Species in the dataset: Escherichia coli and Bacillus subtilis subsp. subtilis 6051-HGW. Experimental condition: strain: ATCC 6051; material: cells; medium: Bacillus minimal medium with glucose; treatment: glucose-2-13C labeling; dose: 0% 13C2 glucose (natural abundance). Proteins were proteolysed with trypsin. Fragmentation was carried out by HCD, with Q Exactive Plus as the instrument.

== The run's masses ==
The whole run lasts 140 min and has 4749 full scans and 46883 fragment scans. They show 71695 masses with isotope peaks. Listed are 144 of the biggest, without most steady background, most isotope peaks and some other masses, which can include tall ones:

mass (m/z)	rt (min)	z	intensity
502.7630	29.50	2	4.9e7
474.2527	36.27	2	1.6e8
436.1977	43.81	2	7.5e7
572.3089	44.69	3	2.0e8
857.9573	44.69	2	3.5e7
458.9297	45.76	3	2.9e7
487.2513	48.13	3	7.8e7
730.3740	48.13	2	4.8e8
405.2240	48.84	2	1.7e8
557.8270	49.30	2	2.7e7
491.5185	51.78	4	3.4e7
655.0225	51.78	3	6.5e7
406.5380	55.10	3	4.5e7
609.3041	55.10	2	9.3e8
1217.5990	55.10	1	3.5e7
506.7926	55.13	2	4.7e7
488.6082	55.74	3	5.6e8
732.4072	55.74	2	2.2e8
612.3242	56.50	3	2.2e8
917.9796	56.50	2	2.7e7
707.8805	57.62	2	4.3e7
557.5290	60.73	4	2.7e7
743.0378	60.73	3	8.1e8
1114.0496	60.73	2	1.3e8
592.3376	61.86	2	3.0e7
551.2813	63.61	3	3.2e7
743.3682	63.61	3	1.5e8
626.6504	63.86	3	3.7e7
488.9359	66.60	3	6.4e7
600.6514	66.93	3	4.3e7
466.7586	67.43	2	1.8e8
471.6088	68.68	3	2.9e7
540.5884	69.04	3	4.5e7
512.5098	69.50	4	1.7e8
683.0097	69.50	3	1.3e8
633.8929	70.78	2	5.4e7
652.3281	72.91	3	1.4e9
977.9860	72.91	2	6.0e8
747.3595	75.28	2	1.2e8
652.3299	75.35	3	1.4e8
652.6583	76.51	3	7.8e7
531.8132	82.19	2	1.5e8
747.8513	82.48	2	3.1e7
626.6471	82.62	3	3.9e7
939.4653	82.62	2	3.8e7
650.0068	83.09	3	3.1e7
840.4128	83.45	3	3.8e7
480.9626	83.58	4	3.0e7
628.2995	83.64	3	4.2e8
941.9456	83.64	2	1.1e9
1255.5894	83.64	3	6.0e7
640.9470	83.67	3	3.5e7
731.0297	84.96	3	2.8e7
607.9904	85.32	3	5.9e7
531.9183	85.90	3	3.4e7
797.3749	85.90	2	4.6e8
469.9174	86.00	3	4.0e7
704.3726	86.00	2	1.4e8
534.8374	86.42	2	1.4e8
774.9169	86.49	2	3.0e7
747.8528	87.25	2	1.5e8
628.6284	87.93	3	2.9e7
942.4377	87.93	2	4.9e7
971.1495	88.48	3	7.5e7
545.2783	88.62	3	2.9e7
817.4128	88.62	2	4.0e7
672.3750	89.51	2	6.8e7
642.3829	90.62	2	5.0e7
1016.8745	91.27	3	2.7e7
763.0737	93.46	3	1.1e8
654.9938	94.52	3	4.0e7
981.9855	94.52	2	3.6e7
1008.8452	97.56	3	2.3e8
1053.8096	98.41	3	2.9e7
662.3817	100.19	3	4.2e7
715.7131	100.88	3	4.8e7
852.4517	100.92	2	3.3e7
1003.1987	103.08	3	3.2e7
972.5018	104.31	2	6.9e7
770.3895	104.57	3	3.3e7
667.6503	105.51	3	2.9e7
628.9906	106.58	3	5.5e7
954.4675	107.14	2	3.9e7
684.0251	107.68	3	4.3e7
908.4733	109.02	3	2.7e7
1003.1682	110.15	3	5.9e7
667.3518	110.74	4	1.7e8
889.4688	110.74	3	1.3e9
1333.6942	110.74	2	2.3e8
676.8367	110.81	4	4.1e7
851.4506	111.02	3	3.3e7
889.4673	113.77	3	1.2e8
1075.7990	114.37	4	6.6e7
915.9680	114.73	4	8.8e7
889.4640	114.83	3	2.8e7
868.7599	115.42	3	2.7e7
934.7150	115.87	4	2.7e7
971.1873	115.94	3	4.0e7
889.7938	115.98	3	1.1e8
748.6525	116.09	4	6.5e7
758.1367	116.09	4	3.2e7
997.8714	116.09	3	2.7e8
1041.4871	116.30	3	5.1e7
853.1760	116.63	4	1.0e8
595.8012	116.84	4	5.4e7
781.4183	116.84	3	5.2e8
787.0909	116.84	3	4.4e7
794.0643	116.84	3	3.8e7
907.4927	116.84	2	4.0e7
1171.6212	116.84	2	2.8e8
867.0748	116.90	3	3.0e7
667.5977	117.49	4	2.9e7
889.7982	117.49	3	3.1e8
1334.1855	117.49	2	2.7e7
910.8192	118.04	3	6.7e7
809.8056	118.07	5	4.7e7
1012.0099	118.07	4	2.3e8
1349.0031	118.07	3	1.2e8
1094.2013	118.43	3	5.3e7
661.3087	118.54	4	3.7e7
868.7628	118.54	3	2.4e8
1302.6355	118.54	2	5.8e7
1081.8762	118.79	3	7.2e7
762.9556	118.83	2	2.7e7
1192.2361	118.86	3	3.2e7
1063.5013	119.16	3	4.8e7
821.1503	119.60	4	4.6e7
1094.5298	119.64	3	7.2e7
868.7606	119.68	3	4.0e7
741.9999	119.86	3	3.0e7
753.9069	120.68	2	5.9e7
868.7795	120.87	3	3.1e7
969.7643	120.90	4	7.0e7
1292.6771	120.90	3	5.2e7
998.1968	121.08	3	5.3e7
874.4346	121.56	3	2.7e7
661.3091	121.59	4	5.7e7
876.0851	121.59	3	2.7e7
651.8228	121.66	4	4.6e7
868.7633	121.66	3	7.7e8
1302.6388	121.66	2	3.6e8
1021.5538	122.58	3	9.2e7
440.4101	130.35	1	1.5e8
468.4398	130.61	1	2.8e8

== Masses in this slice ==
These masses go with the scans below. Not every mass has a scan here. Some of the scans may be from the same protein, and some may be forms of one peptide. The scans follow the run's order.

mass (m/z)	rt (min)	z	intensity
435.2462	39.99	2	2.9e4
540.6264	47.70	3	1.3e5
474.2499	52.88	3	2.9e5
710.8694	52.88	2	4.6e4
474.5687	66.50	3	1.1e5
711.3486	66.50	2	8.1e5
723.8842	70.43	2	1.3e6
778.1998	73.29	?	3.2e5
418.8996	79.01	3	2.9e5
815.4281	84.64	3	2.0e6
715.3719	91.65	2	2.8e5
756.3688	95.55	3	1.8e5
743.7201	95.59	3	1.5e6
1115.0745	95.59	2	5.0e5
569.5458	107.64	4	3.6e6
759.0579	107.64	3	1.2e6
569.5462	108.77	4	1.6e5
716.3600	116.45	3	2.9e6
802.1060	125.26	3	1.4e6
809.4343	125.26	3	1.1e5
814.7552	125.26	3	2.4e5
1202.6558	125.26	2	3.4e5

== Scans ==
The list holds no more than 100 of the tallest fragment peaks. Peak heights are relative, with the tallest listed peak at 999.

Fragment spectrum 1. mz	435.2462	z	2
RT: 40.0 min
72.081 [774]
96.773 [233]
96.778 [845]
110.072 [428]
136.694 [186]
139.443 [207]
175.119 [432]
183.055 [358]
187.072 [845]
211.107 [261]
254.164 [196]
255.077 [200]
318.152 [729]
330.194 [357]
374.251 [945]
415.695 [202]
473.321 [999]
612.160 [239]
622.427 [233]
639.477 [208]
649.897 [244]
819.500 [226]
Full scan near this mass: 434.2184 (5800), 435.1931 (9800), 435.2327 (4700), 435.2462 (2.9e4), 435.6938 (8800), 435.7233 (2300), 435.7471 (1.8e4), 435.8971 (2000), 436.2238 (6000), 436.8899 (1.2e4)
ID: (-17.03)-QVGEVAKR (confidence 65%); none of these (confidence 35%)
Identified fragments: 72.081 is immonium V, 175.119 is y(1), 187.072 is int(GE), 211.107 is b(2), 330.194 is y(6)++, 374.251 is y(3), 473.321 is y(4)

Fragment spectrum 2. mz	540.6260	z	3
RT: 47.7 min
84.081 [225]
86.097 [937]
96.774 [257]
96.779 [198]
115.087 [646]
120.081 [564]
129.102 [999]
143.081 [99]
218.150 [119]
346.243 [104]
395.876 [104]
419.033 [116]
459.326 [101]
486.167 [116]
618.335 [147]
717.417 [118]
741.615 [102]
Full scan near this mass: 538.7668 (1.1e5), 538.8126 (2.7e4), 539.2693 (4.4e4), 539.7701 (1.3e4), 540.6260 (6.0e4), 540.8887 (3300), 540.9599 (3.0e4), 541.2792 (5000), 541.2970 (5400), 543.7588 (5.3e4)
ID: AAIEKNEFEEIKAK (confidence 90%)
Identified fragments: 84.081 is immonium K-NH3, 86.097 is immonium L/I, 115.087 is a(2), 120.081 is immonium F, 129.102 is y(1)-H2O, 143.081 is b(2), 218.150 is y(2), 346.243 is y(3), 459.326 is y(4), 618.335 is y(10)++, 717.417 is y(6)

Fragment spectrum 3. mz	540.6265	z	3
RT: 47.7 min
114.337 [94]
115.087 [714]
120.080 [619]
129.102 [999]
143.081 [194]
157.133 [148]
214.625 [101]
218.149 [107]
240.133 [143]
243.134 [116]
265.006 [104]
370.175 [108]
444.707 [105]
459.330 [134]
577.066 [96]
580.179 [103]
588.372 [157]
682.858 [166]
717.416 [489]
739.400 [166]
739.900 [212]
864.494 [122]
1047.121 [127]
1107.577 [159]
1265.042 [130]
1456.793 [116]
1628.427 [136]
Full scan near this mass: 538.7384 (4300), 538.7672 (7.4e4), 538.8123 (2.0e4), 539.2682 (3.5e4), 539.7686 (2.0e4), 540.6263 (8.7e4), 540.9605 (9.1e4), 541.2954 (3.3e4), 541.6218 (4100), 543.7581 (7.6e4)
Same precursor as scan 2 and at about the same time. The peaks in common include scan 2's b(2), y(2), y(4) and y(6).
ID: AAIEKNEFEEIKAK (confidence 99%)
Identified fragments: 115.087 is a(2), 120.080 is immonium F, 129.102 is y(1)-H2O, 143.081 is b(2), 218.149 is y(2), 243.134 is int(IE), 459.330 is y(4), 588.372 is y(5), 682.858 is y(11)++, 717.416 is y(6), 739.400 is y(12)++, 739.900 is y(12)++ isotope, 864.494 is y(7), 1107.577 is y(9)

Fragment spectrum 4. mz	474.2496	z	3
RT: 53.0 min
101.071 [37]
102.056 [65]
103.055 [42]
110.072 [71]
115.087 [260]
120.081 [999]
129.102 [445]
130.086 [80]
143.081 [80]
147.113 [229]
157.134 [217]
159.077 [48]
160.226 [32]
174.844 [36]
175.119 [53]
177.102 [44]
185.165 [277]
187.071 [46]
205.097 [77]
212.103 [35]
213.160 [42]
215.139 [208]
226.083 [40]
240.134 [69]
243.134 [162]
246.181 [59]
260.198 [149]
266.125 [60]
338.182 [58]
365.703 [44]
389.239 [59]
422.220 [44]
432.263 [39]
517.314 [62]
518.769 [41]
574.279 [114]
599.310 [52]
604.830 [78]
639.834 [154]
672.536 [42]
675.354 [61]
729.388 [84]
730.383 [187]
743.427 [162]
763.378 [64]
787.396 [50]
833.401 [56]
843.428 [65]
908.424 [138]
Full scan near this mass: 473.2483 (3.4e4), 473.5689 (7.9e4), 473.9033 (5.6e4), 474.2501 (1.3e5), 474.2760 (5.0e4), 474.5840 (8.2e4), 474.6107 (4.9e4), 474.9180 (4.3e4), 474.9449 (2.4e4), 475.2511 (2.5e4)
Against scan 2, the neutral mass is about 199.13 Da lighter. The peaks in common include that scan's b(2). Shifted by that mass, divided by the ion's charge: scan 2's y(3) to 147.113 (y(1) here), y(4) to 260.198 (y(2) here), y(10)++ to 518.769 (y(8)++ here).
ID: AAIEKNEFEEIK (confidence 99%)
Identified fragments: 102.056 is immonium E, 115.087 is a(2), 120.081 is immonium F, 129.102 is y(1)-H2O, 130.086 is y(1)-NH3, 143.081 is b(2), 147.113 is y(1), 215.139 is int(IE-CO), 243.134 is int(IE), 260.198 is y(2), 389.239 is y(3), 518.769 is y(8)++, 574.279 is y(9)-H2O++, 639.834 is y(10)++, 675.354 is y(11)++

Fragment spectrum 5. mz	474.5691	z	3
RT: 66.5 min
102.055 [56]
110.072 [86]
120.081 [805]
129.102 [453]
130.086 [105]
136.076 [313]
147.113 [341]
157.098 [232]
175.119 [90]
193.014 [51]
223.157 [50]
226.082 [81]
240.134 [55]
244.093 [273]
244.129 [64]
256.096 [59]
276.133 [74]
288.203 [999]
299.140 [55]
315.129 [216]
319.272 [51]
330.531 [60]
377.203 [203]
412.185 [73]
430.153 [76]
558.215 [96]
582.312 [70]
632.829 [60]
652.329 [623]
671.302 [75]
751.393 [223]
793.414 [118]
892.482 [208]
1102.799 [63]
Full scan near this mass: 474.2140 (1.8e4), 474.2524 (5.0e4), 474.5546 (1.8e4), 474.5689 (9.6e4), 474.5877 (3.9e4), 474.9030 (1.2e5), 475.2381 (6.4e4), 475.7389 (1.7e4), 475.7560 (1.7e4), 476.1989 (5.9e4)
ID: NEADQLVFQTEK (confidence 99%)
Identified fragments: 102.055 is immonium E, 120.081 is immonium F, 129.102 is y(1)-H2O, 130.086 is y(1)-NH3, 147.113 is y(1), 226.082 is b(2)-H2O, 244.093 is b(2), 244.129 is y(4)-H2O++, 276.133 is int(FQ), 315.129 is b(3), 377.203 is y(3), 430.153 is b(4), 558.215 is b(5), 652.329 is y(5), 671.302 is b(6), 751.393 is y(6)

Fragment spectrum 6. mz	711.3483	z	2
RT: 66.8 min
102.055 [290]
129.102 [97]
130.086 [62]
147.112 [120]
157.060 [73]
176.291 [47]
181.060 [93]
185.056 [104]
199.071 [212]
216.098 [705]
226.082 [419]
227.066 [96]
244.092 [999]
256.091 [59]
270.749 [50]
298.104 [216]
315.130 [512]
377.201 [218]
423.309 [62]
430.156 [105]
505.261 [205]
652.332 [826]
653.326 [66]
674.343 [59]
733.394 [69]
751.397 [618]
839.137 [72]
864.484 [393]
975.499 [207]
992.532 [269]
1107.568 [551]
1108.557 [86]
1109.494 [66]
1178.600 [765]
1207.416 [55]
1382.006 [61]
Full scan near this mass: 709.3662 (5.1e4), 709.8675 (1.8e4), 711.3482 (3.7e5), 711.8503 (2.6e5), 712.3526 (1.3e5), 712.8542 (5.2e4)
Same neutral mass as scan 5, at another charge and at about the same time. The peaks in common include scan 5's b(2), b(3), b(4), y(1), y(3), y(5) and y(6).
ID: NEADQLVFQTEK (confidence 99%)
Identified fragments: 102.055 is immonium E, 129.102 is y(1)-H2O, 130.086 is y(1)-NH3, 147.112 is y(1), 216.098 is a(2), 226.082 is b(2)-H2O, 227.066 is b(2)-NH3, 244.092 is b(2), 298.104 is b(3)-NH3, 315.130 is b(3), 377.201 is y(3), 430.156 is b(4), 505.261 is y(4), 652.332 is y(5), 733.394 is y(6)-H2O, 751.397 is y(6), 864.484 is y(7), 992.532 is y(8), 1107.568 is y(9), 1178.600 is y(10)

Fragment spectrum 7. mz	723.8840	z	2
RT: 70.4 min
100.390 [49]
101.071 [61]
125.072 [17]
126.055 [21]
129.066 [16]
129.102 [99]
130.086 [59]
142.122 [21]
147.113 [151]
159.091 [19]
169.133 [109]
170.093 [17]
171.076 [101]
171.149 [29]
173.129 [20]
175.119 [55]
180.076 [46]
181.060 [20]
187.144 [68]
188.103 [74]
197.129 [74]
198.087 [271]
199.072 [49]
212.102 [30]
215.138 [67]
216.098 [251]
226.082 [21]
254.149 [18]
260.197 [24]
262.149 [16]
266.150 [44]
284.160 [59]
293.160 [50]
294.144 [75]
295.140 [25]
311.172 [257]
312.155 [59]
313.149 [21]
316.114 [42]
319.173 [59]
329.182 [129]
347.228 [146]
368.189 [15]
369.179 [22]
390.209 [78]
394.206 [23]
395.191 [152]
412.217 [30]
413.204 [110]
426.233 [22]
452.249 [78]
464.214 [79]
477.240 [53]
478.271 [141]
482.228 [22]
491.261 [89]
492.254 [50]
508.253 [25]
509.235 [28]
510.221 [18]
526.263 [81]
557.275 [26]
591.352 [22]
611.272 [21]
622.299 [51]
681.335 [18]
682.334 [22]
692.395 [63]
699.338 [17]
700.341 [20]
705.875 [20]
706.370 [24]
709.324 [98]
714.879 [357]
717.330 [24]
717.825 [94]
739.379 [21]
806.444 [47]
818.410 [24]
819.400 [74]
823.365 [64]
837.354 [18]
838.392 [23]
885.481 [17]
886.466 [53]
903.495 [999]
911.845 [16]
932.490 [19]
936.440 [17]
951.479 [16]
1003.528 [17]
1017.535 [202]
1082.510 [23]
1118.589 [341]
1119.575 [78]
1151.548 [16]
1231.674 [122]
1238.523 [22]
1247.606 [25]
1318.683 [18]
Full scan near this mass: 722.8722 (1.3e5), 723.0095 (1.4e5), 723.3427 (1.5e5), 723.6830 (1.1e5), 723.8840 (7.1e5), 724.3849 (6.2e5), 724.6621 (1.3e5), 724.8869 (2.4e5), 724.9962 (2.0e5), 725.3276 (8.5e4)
ID: QSITNPNTIMSIK (confidence 99%)
Identified fragments: 101.071 is a(1), 129.102 is y(1)-H2O, 130.086 is y(1)-NH3, 147.113 is y(1), 187.144 is int(IT-CO), 188.103 is a(2), 197.129 is int(IT-H2O), 198.087 is b(2)-H2O, 199.072 is b(2)-NH3, 212.102 is int(NP), 215.138 is int(IT), 216.098 is b(2), 260.197 is y(2), 295.140 is int(TNP-H2O), 311.172 is b(3)-H2O, 312.155 is b(3)-NH3, 313.149 is int(TNP), 329.182 is b(3), 347.228 is y(3), 412.217 is b(4)-H2O, 413.204 is b(4)-NH3, 426.233 is int(ITNP), 452.249 is y(8)++, 478.271 is y(4), 526.263 is b(5)-H2O, 557.275 is int(PNTIM), 591.352 is y(5), 692.395 is y(6), 714.879 is p-H2O++, 806.444 is y(7), 885.481 is y(8)-H2O, 886.466 is y(8)-NH3, 903.495 is y(8), 951.479 is b(9)-H2O, 1017.535 is y(9), 1118.589 is y(10), 1231.674 is y(11)

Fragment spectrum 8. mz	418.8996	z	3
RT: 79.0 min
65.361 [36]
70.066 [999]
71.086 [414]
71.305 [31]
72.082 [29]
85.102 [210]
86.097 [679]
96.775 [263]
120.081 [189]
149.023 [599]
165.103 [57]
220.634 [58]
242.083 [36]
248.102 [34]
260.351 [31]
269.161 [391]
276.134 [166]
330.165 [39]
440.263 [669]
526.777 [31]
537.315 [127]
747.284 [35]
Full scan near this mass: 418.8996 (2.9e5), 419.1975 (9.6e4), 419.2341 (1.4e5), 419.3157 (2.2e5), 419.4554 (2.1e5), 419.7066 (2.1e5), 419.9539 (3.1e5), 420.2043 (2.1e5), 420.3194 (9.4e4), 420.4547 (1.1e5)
ID: FQLTDIPPAPR (confidence 90%)
Identified fragments: 70.066 is immonium P, 86.097 is immonium L/I, 120.081 is immonium F, 220.634 is y(4)++, 269.161 is y(5)++, 276.134 is b(2), 330.165 is int(LTD), 440.263 is y(4), 537.315 is y(5)

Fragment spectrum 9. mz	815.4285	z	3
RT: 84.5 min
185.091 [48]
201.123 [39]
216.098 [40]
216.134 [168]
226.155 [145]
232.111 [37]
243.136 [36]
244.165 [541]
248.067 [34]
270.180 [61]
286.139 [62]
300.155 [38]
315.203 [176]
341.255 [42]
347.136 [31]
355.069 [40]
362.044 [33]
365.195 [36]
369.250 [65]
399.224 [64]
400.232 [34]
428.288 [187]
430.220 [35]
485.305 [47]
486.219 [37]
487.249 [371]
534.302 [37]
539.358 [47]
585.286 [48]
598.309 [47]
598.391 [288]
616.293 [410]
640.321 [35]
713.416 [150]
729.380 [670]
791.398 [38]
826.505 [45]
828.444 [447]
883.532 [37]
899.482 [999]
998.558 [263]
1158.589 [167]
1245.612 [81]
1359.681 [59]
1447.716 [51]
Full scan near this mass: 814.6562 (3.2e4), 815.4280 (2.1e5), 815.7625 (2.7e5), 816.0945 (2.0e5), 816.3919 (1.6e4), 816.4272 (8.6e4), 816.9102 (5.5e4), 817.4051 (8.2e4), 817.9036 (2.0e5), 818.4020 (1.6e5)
ID: SKVIGIDLGTTNSC(+57.02)VAVLEGGEPK (confidence 99%)
Identified fragments: 216.098 is int(TN), 216.134 is b(2), 226.155 is y(2)-H2O, 243.136 is int(LE), 244.165 is y(2), 270.180 is int(VIG), 286.139 is int(GID), 300.155 is int(LEG), 315.203 is b(3), 341.255 is int(KVI), 347.136 is int(SC(+57.02)V), 365.195 is y(7)++, 399.224 is int(IGID), 428.288 is b(4), 485.305 is b(5), 487.249 is y(5), 534.302 is b(11)-H2O++, 598.391 is b(6), 616.293 is y(6), 713.416 is b(7), 729.380 is y(7), 826.505 is b(8), 828.444 is y(8), 883.532 is b(9), 899.482 is y(9), 998.558 is y(10), 1158.589 is y(11), 1245.612 is y(12), 1359.681 is y(13)

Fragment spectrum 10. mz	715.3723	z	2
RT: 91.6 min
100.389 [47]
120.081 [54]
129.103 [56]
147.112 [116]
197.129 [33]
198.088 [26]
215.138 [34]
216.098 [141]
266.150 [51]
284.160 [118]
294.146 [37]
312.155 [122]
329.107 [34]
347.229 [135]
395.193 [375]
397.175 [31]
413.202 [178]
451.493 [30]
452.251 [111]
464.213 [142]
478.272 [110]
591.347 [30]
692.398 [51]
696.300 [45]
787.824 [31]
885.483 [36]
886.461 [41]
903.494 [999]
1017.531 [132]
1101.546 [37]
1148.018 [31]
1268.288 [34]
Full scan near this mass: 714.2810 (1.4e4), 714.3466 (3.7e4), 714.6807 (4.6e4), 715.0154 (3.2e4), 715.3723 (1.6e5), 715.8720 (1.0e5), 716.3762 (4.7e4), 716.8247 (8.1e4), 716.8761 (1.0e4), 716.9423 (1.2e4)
Compared with scan 7, this peptide measures about 17.02 Da lighter. Recurring here: that scan's y(1), y(3), y(4), y(5), y(6), y(8), y(8)++ and y(9). Shifted by that mass: that scan's b(3) to 312.155.
ID: (-17.03)-QSITNPNTIMSIK (confidence 99%)
Identified fragments: 129.103 is y(1)-H2O, 147.112 is y(1), 197.129 is int(IT-H2O), 198.088 is int(TN-H2O), 215.138 is int(IT), 216.098 is int(TN), 284.160 is a(3), 294.146 is b(3)-H2O, 312.155 is b(3), 347.229 is y(3), 395.193 is b(4)-H2O, 413.202 is b(4), 452.251 is y(8)++, 478.272 is y(4), 591.347 is y(5), 692.398 is y(6), 885.483 is y(8)-H2O, 886.461 is y(8)-NH3, 903.494 is y(8), 1017.531 is y(9)

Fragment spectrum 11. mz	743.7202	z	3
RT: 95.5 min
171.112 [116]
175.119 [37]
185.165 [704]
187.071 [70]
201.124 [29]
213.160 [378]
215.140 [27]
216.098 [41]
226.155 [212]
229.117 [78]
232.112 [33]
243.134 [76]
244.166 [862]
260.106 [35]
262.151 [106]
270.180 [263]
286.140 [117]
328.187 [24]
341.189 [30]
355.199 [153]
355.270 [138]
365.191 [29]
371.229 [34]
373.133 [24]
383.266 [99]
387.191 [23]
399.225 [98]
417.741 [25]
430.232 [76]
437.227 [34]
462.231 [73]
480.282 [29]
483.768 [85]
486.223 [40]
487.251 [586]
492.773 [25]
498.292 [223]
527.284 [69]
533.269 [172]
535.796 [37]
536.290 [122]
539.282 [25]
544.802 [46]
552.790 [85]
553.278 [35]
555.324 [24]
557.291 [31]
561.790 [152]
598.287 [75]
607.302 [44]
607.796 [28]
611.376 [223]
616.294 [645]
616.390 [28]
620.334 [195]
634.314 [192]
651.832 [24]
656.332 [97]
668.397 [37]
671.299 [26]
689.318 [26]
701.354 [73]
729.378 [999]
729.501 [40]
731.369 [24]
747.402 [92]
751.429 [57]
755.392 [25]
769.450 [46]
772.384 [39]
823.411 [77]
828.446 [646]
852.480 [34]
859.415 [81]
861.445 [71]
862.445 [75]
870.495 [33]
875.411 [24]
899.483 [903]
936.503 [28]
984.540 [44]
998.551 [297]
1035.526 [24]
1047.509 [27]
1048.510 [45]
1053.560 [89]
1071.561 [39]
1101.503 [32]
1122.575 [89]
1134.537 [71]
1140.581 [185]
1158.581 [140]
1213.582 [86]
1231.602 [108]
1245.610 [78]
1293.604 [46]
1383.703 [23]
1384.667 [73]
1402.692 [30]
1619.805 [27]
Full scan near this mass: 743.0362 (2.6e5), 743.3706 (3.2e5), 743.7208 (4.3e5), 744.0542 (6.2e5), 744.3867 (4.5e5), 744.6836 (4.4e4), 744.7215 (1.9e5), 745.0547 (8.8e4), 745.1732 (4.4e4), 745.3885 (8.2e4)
Compared with scan 9, the neutral mass is about 215.12 Da lighter. Shared peaks include scan 9's y(6), y(7), y(7)++, y(8), y(9), y(10), y(11) and y(12). Moved by the same mass: scan 9's b(4) to 213.160 (b(2) here), b(5) to 270.180 (b(3) here), b(6) to 383.266 (b(4) here), b(7) to 498.292 (b(5) here), b(8) to 611.376 (b(6) here).
ID: VIGIDLGTTNSC(+57.02)VAVLEGGEPK (confidence 99%)
Identified fragments: 171.112 is int(IG), 185.165 is a(2), 187.071 is int(EG), 201.124 is int(ID-CO), 213.160 is b(2), 216.098 is int(TN), 226.155 is y(2)-H2O, 229.117 is int(ID), 232.112 is int(C(+57.02)V-CO), 244.166 is y(2), 260.106 is int(C(+57.02)V), 270.180 is b(3), 286.140 is int(GID), 355.199 is y(3)-H2O, 355.270 is a(4), 365.191 is y(7)++, 373.133 is int(EGGE), 383.266 is b(4), 387.191 is int(DLGT), 399.225 is int(IGID), 430.232 is y(4), 480.282 is b(5)-H2O, 487.251 is y(5), 498.292 is b(5), 598.287 is y(6)-H2O, 611.376 is b(6), 616.294 is y(6), 668.397 is b(7), 729.378 is y(7), 751.429 is b(8)-H2O, 769.450 is b(8), 828.446 is y(8), 852.480 is b(9)-H2O, 870.495 is b(9), 899.483 is y(9), 984.540 is b(10), 998.551 is y(10), 1053.560 is b(11)-H2O, 1071.561 is b(11), 1140.581 is y(11)-H2O, 1158.581 is y(11), 1213.582 is b(12)-H2O, 1231.602 is b(12), 1245.610 is y(12), 1383.703 is b(14)-H2O, 1384.667 is b(14)-NH3
Probably mixed in: LEHTINNLSASGENLTAAESR (3+, m/z 743.04): 175.119 is y(1), 243.134 is b(2), 262.151 is y(2), 462.231 is y(4), 533.269 is y(5), 634.314 is y(6), 747.402 is y(7), 861.445 is y(8), 1047.509 is y(10), 1134.537 is y(11)

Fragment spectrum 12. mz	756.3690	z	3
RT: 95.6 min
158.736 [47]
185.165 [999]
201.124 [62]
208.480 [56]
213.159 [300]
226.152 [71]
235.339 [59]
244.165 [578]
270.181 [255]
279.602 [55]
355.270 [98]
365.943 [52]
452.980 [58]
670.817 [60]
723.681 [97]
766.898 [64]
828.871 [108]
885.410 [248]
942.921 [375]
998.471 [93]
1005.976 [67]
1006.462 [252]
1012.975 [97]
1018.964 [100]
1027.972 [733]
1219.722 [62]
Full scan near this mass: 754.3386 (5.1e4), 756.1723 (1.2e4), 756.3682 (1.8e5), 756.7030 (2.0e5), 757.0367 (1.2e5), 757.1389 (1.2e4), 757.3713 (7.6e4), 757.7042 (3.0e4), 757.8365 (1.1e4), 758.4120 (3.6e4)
ID: VIGIDLGTTNSC(+57.02)VAVLEGGEPK with a calcium ion in place of two protons (+37.947 Da) (unlocalised) (confidence 40%); none of these (confidence 60%)
Identified fragments: 185.165 is a(2), 213.159 is b(2), 244.165 is y(2), 270.181 is b(3), 828.871 is y(16)++, 885.410 is y(17)++, 942.921 is y(18)++, 1018.964 is y(20)-H2O++, 1027.972 is y(20)++

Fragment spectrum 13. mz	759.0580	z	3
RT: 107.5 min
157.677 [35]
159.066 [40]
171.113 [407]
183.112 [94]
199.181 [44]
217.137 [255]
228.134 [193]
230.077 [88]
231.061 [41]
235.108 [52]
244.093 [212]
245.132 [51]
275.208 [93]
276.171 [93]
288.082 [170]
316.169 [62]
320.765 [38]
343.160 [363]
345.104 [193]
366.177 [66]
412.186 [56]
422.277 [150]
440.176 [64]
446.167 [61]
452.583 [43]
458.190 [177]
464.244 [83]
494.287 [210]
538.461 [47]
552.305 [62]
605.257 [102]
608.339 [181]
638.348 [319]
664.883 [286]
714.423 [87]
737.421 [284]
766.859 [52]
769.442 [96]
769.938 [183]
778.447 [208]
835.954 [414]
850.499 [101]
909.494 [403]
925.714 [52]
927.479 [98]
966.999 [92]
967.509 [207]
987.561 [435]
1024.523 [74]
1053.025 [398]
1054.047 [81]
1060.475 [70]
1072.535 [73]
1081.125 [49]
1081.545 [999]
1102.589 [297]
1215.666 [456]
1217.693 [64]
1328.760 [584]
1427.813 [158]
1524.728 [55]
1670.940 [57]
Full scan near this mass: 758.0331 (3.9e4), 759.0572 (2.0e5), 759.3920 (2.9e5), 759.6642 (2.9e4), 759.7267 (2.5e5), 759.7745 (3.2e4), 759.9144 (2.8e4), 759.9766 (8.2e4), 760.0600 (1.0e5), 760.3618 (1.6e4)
ID: LGGDDFDQVIIDHLVSEFKK (confidence 99%)
Identified fragments: 171.113 is b(2), 228.134 is b(3), 230.077 is int(GGD), 231.061 is int(DD), 244.093 is int(DQ), 275.208 is y(2), 276.171 is int(FK), 288.082 is int(GDD), 343.160 is b(4), 345.104 is int(GGDD), 366.177 is int(IDH), 422.277 is y(3), 440.176 is b(5)-H2O, 458.190 is b(5), 494.287 is y(8)++, 605.257 is b(6), 608.339 is y(10)++, 638.348 is y(5), 664.883 is y(11)++, 714.423 is y(12)++, 737.421 is y(6), 769.442 is y(13)-H2O++, 769.938 is y(13)-NH3++, 778.447 is y(13)++, 835.954 is y(14)++, 850.499 is y(7), 909.494 is y(15)++, 966.999 is y(16)++, 967.509 is y(16)++ isotope, 987.561 is y(8), 1024.523 is y(17)++, 1053.025 is y(18)++, 1072.535 is y(19)-H2O++, 1081.545 is y(19)++, 1102.589 is y(9), 1215.666 is y(10), 1328.760 is y(11), 1427.813 is y(12), 1670.940 is y(14)

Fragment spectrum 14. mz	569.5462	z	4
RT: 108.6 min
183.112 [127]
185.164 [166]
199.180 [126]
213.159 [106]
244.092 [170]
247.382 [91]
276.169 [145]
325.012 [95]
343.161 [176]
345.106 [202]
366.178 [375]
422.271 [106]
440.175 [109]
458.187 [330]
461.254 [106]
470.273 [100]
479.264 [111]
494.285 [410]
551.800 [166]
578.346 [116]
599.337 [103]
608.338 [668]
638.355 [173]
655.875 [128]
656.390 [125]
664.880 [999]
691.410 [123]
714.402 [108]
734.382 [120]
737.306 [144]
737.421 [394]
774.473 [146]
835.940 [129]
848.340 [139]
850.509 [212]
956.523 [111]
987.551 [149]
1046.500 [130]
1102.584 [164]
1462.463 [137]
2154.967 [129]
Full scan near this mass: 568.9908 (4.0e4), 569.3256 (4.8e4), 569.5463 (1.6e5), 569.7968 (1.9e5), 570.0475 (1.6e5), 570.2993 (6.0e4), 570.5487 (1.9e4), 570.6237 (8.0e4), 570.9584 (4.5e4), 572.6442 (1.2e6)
Same neutral mass as scan 13, at another charge. Recurring here: scan 13's y(5), y(6), y(7), y(8), y(8)++, y(9), y(10)++ and y(11)++.
ID: LGGDDFDQVIIDHLVSEFKK (confidence 99%)
Identified fragments: 185.164 is int(VI-CO), 213.159 is int(VI), 244.092 is int(DQ), 276.169 is int(FK), 343.161 is b(4), 345.106 is int(GGDD), 366.178 is int(IDH), 422.271 is y(3), 440.175 is b(5)-H2O, 458.187 is b(5), 479.264 is int(IIDH), 494.285 is y(8)++, 551.800 is y(9)++, 599.337 is y(10)-H2O++, 608.338 is y(10)++, 638.355 is y(5), 655.875 is y(11)-H2O++, 664.880 is y(11)++, 737.421 is y(6), 848.340 is b(8), 850.509 is y(7), 987.551 is y(8), 1102.584 is y(9)

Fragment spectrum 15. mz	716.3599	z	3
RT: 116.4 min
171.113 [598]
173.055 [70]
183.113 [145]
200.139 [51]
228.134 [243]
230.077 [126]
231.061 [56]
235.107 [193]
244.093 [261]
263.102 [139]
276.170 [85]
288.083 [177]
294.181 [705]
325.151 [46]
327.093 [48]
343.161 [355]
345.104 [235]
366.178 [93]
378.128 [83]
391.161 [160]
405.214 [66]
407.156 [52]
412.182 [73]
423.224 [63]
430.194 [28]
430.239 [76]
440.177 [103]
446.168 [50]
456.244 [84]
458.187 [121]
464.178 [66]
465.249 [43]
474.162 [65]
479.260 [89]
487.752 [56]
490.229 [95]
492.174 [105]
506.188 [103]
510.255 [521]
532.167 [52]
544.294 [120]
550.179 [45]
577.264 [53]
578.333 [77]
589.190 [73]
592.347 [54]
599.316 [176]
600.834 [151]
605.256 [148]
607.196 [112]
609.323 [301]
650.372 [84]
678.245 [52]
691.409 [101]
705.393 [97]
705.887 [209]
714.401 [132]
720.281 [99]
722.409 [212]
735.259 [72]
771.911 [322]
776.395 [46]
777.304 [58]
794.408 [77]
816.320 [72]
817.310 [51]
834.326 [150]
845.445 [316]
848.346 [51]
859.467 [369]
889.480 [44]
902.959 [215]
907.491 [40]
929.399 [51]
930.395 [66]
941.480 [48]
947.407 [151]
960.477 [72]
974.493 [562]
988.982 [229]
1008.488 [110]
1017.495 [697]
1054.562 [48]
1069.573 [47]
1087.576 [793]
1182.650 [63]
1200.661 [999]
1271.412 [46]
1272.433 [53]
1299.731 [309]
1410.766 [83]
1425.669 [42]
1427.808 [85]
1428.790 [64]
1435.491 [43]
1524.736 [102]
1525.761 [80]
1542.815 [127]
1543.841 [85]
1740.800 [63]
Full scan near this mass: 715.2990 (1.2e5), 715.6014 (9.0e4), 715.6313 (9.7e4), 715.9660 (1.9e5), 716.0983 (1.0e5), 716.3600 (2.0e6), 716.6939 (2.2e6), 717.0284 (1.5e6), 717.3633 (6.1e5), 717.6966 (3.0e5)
Against scan 13, the neutral mass is about 128.09 Da lighter. Recurring here: scan 13's b(2), b(3), b(4), b(5) and b(6). Shifted by that mass: scan 13's y(3) to 294.181 (y(2) here), y(5) to 510.255 (y(4) here), y(6) to 609.323 (y(5) here), y(7) to 722.409 (y(6) here), y(8) to 859.467 (y(7) here).
ID: LGGDDFDQVIIDHLVSEFK (confidence 99%)
Identified fragments: 171.113 is b(2), 173.055 is int(GD), 200.139 is a(3), 228.134 is b(3), 230.077 is int(GGD), 231.061 is int(DD), 235.107 is int(DF-CO), 244.093 is int(DQ), 263.102 is int(DF), 276.170 is y(2)-H2O, 288.083 is int(GDD), 294.181 is y(2), 325.151 is b(4)-H2O, 343.161 is b(4), 345.104 is int(GGDD), 366.178 is int(IDH), 378.128 is int(DDF), 391.161 is int(FDQ), 405.214 is y(3)-H2O, 423.224 is y(3), 430.194 is a(5), 430.239 is y(7)++, 440.177 is b(5)-H2O, 456.244 is int(DQVI), 458.187 is b(5), 465.249 is int(DHLV), 479.260 is int(IIDH), 487.752 is y(8)++, 490.229 is int(FDQV), 506.188 is int(DFDQ), 510.255 is y(4), 544.294 is y(9)++, 577.264 is a(6), 600.834 is y(10)++, 605.256 is b(6), 609.323 is y(5), 650.372 is y(11)++, 705.887 is y(12)-NH3++, 714.401 is y(12)++, 720.281 is b(7), 722.409 is y(6), 771.911 is y(13)++, 845.445 is y(14)++, 848.346 is b(8), 859.467 is y(7), 902.959 is y(15)++, 929.399 is b(9)-H2O, 947.407 is b(9), 960.477 is y(16)++, 974.493 is y(8), 988.982 is y(17)++, 1008.488 is y(18)-H2O++, 1017.495 is y(18)++, 1069.573 is y(9)-H2O, 1087.576 is y(9), 1182.650 is y(10)-H2O, 1200.661 is y(10), 1299.731 is y(11), 1410.766 is y(12)-NH3, 1425.669 is b(13), 1542.815 is y(13)

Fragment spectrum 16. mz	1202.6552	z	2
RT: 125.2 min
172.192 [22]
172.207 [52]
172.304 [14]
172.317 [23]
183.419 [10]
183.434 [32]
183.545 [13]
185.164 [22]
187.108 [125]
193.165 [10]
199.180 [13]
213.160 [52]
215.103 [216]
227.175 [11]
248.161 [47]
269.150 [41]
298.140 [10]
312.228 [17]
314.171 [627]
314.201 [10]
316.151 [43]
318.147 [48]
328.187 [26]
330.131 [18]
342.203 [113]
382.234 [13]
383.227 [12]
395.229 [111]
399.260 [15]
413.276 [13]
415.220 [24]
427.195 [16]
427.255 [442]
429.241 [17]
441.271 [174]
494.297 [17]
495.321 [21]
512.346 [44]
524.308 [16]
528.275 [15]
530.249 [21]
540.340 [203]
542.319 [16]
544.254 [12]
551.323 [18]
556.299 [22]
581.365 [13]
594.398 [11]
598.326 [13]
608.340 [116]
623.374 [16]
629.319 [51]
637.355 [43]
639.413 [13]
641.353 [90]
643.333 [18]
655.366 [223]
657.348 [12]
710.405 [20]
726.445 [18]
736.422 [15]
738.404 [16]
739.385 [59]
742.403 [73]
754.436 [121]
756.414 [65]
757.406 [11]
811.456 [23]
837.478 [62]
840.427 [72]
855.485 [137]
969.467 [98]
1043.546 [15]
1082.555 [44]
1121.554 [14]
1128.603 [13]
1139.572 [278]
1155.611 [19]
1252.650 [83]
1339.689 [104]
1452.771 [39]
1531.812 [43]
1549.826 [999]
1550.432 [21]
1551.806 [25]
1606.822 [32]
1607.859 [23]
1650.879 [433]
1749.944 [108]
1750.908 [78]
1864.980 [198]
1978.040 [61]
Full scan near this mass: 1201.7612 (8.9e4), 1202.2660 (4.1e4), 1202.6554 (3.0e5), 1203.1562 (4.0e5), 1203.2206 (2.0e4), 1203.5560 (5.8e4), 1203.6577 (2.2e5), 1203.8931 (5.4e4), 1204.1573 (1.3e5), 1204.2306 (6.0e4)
ID: DVVLLDVTPLSLGIETMGGVFTK (confidence 99%)
Identified fragments: 185.164 is int(VL-CO), 187.108 is a(2), 199.180 is int(LL-CO), 213.160 is int(VL), 215.103 is b(2), 227.175 is int(LL), 248.161 is y(2), 298.140 is int(DVT-H2O), 312.228 is int(VVL), 314.171 is b(3), 316.151 is int(DVT), 328.187 is int(LDV), 342.203 is int(LLD), 395.229 is y(3), 399.260 is a(4), 427.255 is b(4), 441.271 is int(VLLD), 494.297 is y(4), 512.346 is a(5), 540.340 is b(5), 551.323 is y(5), 581.365 is int(PLSLGI), 608.340 is y(6), 637.355 is b(6)-H2O, 655.366 is b(6), 726.445 is a(7), 736.422 is b(7)-H2O, 739.385 is y(7), 754.436 is b(7), 837.478 is b(8)-H2O, 840.427 is y(8), 855.485 is b(8), 969.467 is y(9), 1082.555 is y(10), 1121.554 is y(11)-H2O, 1139.572 is y(11), 1252.650 is y(12), 1339.689 is y(13), 1452.771 is y(14), 1531.812 is y(15)-H2O, 1549.826 is y(15), 1650.879 is y(16), 1749.944 is y(17), 1864.980 is y(18), 1978.040 is y(19)

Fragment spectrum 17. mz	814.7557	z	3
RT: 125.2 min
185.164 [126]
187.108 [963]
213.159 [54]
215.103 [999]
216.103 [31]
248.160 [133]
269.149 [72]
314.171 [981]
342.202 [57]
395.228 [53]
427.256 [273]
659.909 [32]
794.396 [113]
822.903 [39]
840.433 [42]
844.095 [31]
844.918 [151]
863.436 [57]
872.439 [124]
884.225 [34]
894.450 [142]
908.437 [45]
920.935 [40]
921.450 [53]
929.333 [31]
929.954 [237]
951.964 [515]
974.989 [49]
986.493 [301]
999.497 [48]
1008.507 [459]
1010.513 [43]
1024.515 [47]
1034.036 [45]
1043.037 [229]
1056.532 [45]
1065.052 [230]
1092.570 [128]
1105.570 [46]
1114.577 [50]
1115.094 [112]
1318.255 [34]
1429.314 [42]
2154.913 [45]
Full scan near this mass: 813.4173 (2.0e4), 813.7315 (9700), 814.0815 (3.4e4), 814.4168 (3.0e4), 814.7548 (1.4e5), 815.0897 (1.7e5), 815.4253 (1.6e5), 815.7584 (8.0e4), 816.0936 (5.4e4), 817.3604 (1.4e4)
ID: DVVLLDVTPLSLGIETMGGVFTK plus a calcium ion in place of two protons (+37.947 Da), site not determined (confidence 40%); none of these (confidence 60%)
Identified fragments: 185.164 is int(VL-CO), 187.108 is a(2), 213.159 is int(VL), 215.103 is b(2), 248.160 is y(2), 314.171 is b(3), 342.202 is int(LLD), 395.228 is y(3), 427.256 is b(4), 794.396 is y(15)++, 840.433 is y(8), 844.918 is y(16)++, 894.450 is y(17)++, 951.964 is y(18)++, 999.497 is y(19)-H2O++, 1008.507 is y(19)++, 1056.532 is y(20)-NH3++, 1065.052 is y(20)++, 1105.570 is y(21)-H2O++, 1114.577 is y(21)++

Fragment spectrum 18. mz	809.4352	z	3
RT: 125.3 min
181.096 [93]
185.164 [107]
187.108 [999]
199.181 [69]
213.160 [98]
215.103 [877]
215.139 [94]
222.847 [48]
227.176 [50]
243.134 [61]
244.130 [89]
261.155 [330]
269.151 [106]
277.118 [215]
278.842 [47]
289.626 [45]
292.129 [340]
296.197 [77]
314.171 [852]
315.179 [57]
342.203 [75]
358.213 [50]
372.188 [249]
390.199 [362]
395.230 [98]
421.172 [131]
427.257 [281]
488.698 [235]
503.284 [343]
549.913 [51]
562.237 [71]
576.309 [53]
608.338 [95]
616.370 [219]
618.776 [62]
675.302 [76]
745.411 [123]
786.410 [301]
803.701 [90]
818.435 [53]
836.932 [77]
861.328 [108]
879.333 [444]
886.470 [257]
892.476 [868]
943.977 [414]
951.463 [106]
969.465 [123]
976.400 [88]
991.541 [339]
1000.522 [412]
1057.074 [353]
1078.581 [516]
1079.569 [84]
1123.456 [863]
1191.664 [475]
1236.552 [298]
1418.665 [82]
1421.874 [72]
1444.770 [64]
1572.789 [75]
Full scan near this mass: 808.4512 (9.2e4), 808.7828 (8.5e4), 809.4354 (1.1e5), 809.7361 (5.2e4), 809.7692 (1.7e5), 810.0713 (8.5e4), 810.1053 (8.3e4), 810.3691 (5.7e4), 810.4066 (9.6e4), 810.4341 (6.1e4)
ID: DVVLLDVTPLSLGIETMGGVFTK with a sodium ion in place of a proton (+21.982 Da) (unlocalised) (confidence 40%); none of these (confidence 60%)
Identified fragments: 187.108 is a(2), 215.103 is b(2), 314.171 is b(3), 342.203 is int(LLD), 395.230 is y(3), 427.257 is b(4), 608.338 is y(6), 786.410 is y(15)++, 836.932 is y(16)++, 886.470 is y(17)++, 943.977 is y(18)++, 1000.522 is y(19)++, 1057.074 is y(20)++

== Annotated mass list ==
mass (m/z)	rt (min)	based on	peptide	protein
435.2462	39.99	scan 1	(-17.03)-QVGEVAKR (uncertain)	dnaK, if the peptide is right
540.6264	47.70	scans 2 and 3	AAIEKNEFEEIKAK	dnaK
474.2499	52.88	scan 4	AAIEKNEFEEIK	dnaK
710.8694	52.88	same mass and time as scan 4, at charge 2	AAIEKNEFEEIK	dnaK
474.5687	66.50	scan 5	NEADQLVFQTEK	dnaK
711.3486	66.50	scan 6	NEADQLVFQTEK	dnaK
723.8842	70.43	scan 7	QSITNPNTIMSIK	dnaK
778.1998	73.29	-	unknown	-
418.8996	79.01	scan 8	FQLTDIPPAPR	dnaK
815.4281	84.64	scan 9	SKVIGIDLGTTNSC(+57.02)VAVLEGGEPK	dnaK
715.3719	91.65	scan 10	(-17.03)-QSITNPNTIMSIK	dnaK
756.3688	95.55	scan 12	VIGIDLGTTNSC(+57.02)VAVLEGGEPK with a calcium ion in place of two protons (+37.947 Da); the site is not settled (only a guess)	dnaK, if the peptide is right
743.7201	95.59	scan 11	VIGIDLGTTNSC(+57.02)VAVLEGGEPK	dnaK
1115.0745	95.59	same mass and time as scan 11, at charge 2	VIGIDLGTTNSC(+57.02)VAVLEGGEPK	dnaK
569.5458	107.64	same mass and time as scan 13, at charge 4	LGGDDFDQVIIDHLVSEFKK	dnaK
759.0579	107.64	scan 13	LGGDDFDQVIIDHLVSEFKK	dnaK
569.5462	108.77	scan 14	LGGDDFDQVIIDHLVSEFKK	dnaK
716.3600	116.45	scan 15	LGGDDFDQVIIDHLVSEFK	dnaK
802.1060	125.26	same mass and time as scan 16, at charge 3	DVVLLDVTPLSLGIETMGGVFTK	dnaK
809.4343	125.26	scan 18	DVVLLDVTPLSLGIETMGGVFTK and a sodium ion in place of a proton (+21.982 Da), position not fixed by the fragments (only a guess)	dnaK, if the peptide is right
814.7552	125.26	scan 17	DVVLLDVTPLSLGIETMGGVFTK plus a calcium ion in place of two protons (+37.947 Da), site not determined (only a guess)	dnaK, if the peptide is right
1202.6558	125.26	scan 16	DVVLLDVTPLSLGIETMGGVFTK	dnaK

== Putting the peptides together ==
- Scans 2, 3, 4, 5, 6, 7, 8, 9, 10, 11, 13, 14, 15 and 16: 10 peptides of Chaperone protein DnaK (dnaK, P17820). These scans cover residues 2-25, 56-68, 197-216, 358-380, 427-437, 507-518 and 544-557 of its 611 residues. Scans 1, 12, 17 and 18 may belong here too.